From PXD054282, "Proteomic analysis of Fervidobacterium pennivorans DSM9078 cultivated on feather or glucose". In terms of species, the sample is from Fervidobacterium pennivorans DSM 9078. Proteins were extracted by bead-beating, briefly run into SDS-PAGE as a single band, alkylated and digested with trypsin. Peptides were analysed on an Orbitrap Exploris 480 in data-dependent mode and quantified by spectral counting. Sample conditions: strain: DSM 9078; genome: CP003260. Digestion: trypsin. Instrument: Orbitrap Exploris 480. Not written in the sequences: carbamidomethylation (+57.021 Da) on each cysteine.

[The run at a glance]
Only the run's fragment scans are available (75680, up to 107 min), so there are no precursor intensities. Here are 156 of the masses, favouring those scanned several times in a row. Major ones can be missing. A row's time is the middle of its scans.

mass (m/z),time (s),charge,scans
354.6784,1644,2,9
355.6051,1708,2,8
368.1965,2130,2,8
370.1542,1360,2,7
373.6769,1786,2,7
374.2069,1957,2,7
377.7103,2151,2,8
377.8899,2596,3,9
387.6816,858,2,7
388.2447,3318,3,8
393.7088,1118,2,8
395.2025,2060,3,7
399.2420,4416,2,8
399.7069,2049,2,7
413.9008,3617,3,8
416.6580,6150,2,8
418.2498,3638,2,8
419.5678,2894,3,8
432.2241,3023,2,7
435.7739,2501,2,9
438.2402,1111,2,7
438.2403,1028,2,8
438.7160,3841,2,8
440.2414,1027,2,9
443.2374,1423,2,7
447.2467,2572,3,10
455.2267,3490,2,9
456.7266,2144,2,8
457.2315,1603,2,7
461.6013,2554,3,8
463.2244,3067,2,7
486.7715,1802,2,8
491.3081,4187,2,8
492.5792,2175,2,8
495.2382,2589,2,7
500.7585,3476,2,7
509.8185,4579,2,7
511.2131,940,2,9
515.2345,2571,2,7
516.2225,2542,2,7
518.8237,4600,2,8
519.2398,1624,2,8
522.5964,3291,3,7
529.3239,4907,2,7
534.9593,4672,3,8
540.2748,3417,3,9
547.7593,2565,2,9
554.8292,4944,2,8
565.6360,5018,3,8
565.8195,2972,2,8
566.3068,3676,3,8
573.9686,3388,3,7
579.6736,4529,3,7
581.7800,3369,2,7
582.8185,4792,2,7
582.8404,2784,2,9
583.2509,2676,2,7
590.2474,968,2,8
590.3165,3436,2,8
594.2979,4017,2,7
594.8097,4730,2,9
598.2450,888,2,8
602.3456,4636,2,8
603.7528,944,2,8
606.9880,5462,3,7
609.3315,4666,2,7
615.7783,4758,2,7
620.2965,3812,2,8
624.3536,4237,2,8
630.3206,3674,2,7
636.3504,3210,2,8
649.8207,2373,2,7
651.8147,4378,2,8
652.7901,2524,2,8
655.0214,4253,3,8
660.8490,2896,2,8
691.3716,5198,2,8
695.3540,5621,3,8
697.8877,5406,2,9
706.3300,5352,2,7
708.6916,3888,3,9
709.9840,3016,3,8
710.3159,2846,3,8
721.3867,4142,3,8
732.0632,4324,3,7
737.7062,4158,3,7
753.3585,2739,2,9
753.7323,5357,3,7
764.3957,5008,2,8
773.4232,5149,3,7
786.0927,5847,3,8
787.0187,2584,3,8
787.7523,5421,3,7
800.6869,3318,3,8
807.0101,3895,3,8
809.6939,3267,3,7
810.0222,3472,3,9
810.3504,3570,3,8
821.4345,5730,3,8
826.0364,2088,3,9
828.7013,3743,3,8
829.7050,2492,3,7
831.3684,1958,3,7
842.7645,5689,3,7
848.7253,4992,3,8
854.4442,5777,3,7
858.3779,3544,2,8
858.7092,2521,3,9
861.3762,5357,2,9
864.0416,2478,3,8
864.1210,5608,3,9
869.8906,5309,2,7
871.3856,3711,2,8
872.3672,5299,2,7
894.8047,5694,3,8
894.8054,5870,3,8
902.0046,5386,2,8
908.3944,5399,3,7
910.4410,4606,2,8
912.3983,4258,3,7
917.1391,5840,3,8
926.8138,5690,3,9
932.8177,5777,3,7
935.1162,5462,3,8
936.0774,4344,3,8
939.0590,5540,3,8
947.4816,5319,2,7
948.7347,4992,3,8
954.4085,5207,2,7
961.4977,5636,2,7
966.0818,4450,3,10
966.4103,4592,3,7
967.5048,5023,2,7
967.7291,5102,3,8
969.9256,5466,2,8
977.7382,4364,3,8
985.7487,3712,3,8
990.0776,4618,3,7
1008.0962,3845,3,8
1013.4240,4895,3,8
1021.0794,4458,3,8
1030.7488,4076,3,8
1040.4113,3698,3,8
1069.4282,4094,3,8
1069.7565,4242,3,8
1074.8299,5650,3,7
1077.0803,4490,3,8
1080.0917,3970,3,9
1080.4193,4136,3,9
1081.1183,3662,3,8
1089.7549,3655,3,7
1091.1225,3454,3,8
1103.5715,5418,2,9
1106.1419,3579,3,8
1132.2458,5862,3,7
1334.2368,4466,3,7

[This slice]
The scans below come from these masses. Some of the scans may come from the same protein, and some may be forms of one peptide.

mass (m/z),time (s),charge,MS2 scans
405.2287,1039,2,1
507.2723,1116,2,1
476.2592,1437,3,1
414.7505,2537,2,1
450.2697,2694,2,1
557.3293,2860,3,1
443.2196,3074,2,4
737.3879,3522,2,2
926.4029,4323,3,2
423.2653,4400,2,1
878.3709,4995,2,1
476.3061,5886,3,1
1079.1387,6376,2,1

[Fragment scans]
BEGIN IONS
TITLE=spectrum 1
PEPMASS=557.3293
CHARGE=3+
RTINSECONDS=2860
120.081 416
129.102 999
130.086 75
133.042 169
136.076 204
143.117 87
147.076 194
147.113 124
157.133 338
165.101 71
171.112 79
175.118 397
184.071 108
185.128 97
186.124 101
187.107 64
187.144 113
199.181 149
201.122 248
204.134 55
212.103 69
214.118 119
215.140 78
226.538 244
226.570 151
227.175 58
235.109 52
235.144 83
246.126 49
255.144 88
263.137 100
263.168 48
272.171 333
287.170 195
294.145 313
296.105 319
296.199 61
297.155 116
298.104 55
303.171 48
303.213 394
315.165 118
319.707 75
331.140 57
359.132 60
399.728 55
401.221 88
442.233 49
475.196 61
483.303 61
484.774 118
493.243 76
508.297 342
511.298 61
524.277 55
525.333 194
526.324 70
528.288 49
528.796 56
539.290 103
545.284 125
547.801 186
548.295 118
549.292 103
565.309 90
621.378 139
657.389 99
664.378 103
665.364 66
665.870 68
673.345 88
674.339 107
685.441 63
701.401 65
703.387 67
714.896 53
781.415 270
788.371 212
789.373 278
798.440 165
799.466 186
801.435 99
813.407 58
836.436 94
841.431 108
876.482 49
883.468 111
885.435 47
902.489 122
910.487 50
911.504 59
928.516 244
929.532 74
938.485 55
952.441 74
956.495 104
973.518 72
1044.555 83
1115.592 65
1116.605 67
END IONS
Peak assignments:
- 175.118: y1
- 303.213: y2
- 565.309: y4
- 664.378: y5
- 801.435: y6
- 401.221: y6²⁺
- 902.489: y7
- 973.518: y8
- 1044.555: y9
- 1115.592: y10
- 665.364: y12²⁺
- 714.896: y13²⁺
- 956.495: y8-NH3
- 549.292: y10-H2O²⁺
- 120.081: immonium F
- 665.870: y12²⁺ isotope
- 1116.605: y10 isotope
Potential peptides:
  KLVTLAAATHVFDKR (confidence 99%)

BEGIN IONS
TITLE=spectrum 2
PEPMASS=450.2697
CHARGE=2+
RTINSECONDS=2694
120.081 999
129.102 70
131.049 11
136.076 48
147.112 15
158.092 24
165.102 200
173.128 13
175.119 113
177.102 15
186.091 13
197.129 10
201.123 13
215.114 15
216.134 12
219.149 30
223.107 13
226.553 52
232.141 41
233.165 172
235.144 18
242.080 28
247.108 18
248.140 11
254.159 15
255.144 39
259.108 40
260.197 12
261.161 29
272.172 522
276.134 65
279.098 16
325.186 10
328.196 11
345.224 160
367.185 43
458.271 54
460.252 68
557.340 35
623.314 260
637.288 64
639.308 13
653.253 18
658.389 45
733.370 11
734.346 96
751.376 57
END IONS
Peak assignments:
- 175.119: y1
- 272.172: y2
- 458.271: y4
- 557.340: y5
- 658.389: y6
- 158.092: y1-NH3
- 254.159: y2-H2O
- 255.144: y2-NH3
- 325.186: b4-H2O
Potential peptides:
  AGLTVSVPR (confidence 99%)

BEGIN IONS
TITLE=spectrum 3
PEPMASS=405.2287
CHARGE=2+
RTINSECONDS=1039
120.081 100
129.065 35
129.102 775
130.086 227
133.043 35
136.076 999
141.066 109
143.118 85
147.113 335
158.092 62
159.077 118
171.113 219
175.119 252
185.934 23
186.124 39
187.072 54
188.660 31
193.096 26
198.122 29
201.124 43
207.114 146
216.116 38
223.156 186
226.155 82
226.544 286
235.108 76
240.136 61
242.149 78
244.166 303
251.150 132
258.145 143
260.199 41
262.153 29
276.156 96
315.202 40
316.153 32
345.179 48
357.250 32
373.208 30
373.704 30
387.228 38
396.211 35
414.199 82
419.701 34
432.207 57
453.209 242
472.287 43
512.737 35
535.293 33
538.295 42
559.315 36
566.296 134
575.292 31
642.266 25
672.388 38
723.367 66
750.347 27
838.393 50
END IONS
Peak assignments:
- 147.113: y1
- 244.166: y2
- 357.250: y3
- 672.388: y6
- 251.150: b2
- 453.209: b4
- 566.296: b5
- 129.102: y1-H2O
- 130.086: y1-NH3
- 226.155: y2-H2O
- 223.156: a2
- 538.295: a5
- 316.153: int. ISD
Potential peptides:
  HISDIPK (confidence 99%)

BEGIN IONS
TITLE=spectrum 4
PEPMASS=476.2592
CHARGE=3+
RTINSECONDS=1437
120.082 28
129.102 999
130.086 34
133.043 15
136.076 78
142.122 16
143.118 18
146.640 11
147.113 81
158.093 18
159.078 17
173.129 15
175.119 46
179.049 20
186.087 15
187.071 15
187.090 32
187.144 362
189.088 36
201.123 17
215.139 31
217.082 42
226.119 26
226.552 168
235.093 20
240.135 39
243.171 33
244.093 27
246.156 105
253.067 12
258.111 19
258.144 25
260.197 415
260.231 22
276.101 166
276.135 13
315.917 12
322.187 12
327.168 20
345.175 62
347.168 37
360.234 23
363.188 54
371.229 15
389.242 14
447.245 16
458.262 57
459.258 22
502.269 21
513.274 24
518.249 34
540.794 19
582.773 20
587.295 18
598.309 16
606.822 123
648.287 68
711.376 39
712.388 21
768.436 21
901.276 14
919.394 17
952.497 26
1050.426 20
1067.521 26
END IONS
Peak assignments: none
Potential peptides: no reliable match

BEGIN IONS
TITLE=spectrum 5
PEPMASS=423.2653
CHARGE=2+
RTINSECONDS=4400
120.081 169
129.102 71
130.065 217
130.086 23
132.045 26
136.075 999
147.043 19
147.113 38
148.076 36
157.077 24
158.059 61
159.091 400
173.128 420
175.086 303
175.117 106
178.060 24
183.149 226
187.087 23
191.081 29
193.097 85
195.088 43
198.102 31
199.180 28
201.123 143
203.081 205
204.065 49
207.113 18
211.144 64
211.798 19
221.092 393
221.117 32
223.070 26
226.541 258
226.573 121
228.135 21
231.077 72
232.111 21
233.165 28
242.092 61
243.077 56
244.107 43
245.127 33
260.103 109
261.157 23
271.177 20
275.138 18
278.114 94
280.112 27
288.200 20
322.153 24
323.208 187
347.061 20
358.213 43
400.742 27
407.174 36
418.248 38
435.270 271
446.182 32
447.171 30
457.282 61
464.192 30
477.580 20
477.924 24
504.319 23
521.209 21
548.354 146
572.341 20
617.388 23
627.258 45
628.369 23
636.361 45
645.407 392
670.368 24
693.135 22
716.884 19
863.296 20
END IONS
Peak assignments:
- 175.117: y1
- 288.200: y2
- 435.270: y3
- 548.354: y4
- 645.407: y5
- 323.208: y5²⁺
- 201.123: b2
- 271.177: y2-NH3
- 418.248: y3-NH3
- 173.128: a2
- 358.213: int. PIF
- 120.081: immonium F
Potential peptides:
  SLPIFLR (confidence 85%)

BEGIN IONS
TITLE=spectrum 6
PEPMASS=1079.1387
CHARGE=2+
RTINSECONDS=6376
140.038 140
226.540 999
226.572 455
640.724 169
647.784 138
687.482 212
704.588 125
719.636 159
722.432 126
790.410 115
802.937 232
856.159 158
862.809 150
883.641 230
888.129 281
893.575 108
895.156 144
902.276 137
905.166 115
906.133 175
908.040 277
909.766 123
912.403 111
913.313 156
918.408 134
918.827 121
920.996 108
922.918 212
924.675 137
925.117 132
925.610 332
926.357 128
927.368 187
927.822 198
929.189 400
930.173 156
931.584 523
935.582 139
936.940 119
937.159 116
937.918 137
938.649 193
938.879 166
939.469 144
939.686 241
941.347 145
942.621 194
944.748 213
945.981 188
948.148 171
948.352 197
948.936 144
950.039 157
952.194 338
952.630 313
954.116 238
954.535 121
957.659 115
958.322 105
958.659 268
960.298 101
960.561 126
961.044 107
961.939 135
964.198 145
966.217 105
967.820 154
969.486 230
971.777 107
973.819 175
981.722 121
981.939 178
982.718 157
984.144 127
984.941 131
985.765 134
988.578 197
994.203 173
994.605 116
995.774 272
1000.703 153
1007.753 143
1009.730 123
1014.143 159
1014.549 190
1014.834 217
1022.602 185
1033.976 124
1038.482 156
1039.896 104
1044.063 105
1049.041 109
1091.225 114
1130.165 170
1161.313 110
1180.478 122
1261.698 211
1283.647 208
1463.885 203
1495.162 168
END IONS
Peak assignments: none
Potential peptides: unidentified

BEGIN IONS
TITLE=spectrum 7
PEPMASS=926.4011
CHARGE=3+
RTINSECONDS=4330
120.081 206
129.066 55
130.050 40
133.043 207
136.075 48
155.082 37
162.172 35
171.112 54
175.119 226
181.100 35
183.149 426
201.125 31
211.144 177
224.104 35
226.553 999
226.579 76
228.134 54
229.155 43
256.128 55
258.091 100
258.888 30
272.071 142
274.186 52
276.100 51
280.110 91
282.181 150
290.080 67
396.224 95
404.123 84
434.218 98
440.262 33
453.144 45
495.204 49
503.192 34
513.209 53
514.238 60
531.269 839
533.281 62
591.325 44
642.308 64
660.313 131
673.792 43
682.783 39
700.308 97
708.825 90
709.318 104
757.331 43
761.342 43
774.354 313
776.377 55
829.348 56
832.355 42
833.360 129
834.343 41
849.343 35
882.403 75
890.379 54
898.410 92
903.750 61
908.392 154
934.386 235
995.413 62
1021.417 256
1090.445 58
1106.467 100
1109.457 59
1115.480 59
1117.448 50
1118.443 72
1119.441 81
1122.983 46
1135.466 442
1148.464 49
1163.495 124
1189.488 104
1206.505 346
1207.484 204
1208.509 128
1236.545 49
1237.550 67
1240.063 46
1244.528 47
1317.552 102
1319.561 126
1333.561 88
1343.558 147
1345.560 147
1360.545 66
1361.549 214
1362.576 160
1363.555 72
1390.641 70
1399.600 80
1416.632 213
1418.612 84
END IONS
Peak assignments: none
Potential peptides: unidentified

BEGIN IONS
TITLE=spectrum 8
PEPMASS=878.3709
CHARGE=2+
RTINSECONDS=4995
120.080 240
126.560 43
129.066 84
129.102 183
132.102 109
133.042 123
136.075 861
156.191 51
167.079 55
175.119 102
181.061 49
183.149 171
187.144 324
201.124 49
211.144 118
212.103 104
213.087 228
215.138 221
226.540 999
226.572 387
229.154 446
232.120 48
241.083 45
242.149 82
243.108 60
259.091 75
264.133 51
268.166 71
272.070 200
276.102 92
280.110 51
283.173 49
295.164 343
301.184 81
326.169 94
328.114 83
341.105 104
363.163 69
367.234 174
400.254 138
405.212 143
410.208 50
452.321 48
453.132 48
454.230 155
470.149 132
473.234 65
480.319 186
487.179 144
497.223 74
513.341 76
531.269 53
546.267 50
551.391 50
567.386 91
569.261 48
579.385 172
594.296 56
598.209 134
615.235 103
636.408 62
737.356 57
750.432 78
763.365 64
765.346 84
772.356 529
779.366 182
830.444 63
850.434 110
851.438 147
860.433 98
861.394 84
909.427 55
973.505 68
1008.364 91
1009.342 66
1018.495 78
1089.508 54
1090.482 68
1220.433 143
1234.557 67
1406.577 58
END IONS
Peak assignments:
- 132.102: y1
- 295.164: y2
- 243.108: b2
- 487.179: b4
- 615.235: b5
- 1008.364: b8
- 1220.433: b10
- 405.212: y3-H2O
- 341.105: b3-NH3
- 470.149: b4-NH3
- 598.209: b5-NH3
- 326.169: int. PDL
- 328.114: int. DDP
- 454.230: int. PDLQ
- 136.075: immonium Y
Potential peptides:
  QNDEQYDDPDLQYL (confidence 99%)

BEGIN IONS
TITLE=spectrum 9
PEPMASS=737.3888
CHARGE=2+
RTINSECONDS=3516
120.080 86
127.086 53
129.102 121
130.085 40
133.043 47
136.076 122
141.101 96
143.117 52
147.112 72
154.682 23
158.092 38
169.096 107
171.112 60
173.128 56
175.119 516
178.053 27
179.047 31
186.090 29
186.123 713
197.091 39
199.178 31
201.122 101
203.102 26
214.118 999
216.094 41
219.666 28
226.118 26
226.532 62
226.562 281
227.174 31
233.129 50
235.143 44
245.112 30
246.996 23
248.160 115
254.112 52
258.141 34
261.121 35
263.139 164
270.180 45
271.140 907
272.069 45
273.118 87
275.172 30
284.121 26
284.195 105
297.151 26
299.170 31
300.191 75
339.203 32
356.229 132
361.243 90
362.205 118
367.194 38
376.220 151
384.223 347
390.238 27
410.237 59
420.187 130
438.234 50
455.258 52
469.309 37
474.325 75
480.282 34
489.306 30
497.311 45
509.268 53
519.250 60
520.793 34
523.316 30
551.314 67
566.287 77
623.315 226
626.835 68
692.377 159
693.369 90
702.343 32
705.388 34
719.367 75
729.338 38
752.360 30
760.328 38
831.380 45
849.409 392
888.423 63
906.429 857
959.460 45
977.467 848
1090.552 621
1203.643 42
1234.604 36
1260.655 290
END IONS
Peak assignments:
- 147.112: y1
- 275.172: y2
- 362.205: y3
- 509.268: y4
- 566.287: y5
- 623.315: y6
- 752.360: y7
- 849.409: y8
- 906.429: y9
- 977.467: y10
- 1090.552: y11
- 1203.643: y12
- 1260.655: y13
- 214.118: b2
- 271.140: b3
- 384.223: b4
- 497.311: b5
- 129.102: y1-H2O
- 130.085: y1-NH3
- 258.141: y2-NH3
- 888.423: y9-H2O
- 959.460: y10-H2O
- 197.091: b2-NH3
- 254.112: b3-NH3
- 367.194: b4-NH3
- 480.282: b5-NH3
- 551.314: b6-NH3
- 705.388: b8-NH3
- 186.123: a2
- 356.229: a4
- 143.117: int. GI-CO
- 171.112: int. GI
- 199.178: int. II-CO
- 226.118: int. AGP
- 227.174: int. II
- 270.180: int. VGI
- 284.195: int. GII
- 339.203: int. IAGP
- 420.187: int. GFSQ
- 120.080: immonium F
Potential peptides:
  NVGIIAGPEGGFSQK (confidence 99%)

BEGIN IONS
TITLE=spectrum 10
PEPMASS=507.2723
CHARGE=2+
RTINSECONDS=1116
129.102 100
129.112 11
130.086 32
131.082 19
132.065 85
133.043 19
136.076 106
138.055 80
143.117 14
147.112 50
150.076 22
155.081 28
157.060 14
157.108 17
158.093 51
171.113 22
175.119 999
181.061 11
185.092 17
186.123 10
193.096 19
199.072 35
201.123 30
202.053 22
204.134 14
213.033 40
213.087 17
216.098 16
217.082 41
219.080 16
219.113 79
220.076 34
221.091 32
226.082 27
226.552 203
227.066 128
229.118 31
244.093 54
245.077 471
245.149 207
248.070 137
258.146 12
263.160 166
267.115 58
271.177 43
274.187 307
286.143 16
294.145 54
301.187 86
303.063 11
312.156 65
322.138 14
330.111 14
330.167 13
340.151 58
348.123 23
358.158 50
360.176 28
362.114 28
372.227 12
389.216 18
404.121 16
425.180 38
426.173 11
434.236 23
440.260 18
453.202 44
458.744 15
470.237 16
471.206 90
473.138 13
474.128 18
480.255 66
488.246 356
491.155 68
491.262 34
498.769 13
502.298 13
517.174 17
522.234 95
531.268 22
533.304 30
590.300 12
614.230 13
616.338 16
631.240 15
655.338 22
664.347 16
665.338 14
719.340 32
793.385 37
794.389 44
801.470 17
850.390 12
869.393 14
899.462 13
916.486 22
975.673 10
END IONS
Peak assignments: none
Potential peptides: unidentified

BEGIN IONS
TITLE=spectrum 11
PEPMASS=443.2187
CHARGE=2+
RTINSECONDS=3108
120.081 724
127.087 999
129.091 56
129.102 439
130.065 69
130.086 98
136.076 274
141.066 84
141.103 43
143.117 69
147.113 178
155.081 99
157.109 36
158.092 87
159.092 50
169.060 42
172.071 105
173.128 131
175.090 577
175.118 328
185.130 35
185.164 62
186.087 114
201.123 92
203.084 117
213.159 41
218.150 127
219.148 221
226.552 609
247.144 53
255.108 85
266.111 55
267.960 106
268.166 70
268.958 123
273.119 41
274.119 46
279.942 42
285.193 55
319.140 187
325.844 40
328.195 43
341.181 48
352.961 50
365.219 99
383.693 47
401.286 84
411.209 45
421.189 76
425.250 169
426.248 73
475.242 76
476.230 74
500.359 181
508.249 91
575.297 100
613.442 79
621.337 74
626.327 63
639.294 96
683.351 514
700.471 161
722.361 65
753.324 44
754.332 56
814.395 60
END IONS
Peak assignments:
- 147.113: y1
- 218.150: y2
- 365.219: y3
- 626.327: y5
- 683.351: y6
- 814.395: y7
- 203.084: b2
- 129.102: y1-H2O
- 130.086: y1-NH3
- 201.123: y2-NH3
- 175.090: a2
- 319.140: int. GNF
- 120.081: immonium F
Potential peptides:
  AMGNFFAK (confidence 99%)

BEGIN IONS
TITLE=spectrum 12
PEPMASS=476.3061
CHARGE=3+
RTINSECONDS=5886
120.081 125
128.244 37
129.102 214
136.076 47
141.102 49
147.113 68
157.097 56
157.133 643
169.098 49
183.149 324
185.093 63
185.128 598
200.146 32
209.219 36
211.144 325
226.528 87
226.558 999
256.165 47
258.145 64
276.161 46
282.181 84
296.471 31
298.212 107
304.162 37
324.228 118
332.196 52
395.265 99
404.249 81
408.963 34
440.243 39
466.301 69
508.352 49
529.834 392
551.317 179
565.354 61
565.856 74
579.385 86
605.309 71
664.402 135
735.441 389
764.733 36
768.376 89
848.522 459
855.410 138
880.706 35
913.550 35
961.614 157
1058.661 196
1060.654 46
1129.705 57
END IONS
Peak assignments:
- 147.113: y1
- 404.249: y3
- 551.317: y4
- 276.161: y4²⁺
- 664.402: y5
- 735.441: y6
- 848.522: y7
- 961.614: y8
- 1058.661: y9
- 529.834: y9²⁺
- 1129.705: y10
- 565.354: y10²⁺
- 185.128: b2
- 298.212: b3
- 466.301: b5
- 579.385: b6
- 129.102: y1-H2O
- 258.145: y2-H2O
- 157.133: a2
- 141.102: int. AP-CO
- 169.098: int. AP
- 183.149: int. PL-CO
- 211.144: int. PL
- 256.165: int. ALA
- 282.181: int. LAP
- 324.228: int. PLL
- 332.196: int. ALF
- 395.265: int. LAPL
- 508.352: int. PLLAL
- 120.081: immonium F
- 565.856: y10²⁺ isotope
Potential peptides:
  IALAPLLALFKEK (confidence 99%)

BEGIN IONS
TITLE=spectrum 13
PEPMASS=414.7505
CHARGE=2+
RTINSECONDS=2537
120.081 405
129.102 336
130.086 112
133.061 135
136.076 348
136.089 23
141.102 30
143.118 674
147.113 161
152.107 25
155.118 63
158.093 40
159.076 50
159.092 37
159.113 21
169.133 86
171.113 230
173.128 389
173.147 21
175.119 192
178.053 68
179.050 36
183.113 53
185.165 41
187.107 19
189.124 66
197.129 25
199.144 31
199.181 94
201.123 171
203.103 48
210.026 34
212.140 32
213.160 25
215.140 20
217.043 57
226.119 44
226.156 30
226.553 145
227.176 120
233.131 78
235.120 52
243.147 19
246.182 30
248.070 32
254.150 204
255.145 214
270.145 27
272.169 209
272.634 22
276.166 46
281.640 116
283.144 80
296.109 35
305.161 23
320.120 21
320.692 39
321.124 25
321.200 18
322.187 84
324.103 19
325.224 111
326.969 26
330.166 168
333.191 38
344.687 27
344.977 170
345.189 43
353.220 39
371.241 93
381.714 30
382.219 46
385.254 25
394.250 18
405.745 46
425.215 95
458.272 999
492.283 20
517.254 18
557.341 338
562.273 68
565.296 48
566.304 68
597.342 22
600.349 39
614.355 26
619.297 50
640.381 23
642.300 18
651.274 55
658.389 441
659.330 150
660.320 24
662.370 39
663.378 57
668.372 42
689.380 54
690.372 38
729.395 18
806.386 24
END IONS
Against scan 2, the neutral mass is about 71.04 Da lighter. Shared peaks include that scan's y1, y2, y4, y5 and y6.
Peak assignments:
- 175.119: y1
- 272.169: y2
- 371.241: y3
- 458.272: y4
- 557.341: y5
- 658.389: y6
- 171.113: b2
- 158.093: y1-NH3
- 255.145: y2-NH3
- 640.381: y6-H2O
- 320.692: y6-H2O²⁺
- 254.150: b3-H2O
- 353.220: b4-H2O
- 143.118: a2
- 405.745: parent-H2O²⁺
Potential peptides:
  GLTVSVPR (confidence 99%)

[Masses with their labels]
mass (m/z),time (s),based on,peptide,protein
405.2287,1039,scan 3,HISDIPK,minC
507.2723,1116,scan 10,unknown,-
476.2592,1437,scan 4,unknown,-
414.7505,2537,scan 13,GLTVSVPR,Esterase/lipase (H9UCN7)
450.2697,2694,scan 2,AGLTVSVPR,Esterase/lipase (H9UCN7)
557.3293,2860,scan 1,KLVTLAAATHVFDKR,Esterase/lipase (H9UCN7)
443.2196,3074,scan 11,AMGNFFAK,minC
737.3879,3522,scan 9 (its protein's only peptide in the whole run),NVGIIAGPEGGFSQK,Ribosomal RNA small subunit methyltransferase E (H9UAK8) (rests on one peptide)
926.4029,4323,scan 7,unknown,-
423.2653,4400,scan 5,SLPIFLR,Esterase/lipase (H9UCN7)
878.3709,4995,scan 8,QNDEQYDDPDLQYL,Esterase/lipase (H9UCN7)
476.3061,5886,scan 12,IALAPLLALFKEK,Esterase/lipase (H9UCN7)
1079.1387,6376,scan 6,unknown,-

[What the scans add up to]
- Scans 1, 2, 5, 8, 12 and 13: 6 peptides of Esterase/lipase (Ferpe_1187, H9UCN7). These scans cover residues 12-18, 47-55, 115-142 and 146-159 of its 253 residues.
- Scans 3 and 11: 2 peptides of Probable septum site-determining protein MinC (minC, H9UD30). These scans cover residues 34-41 and 55-61 of its 214 residues.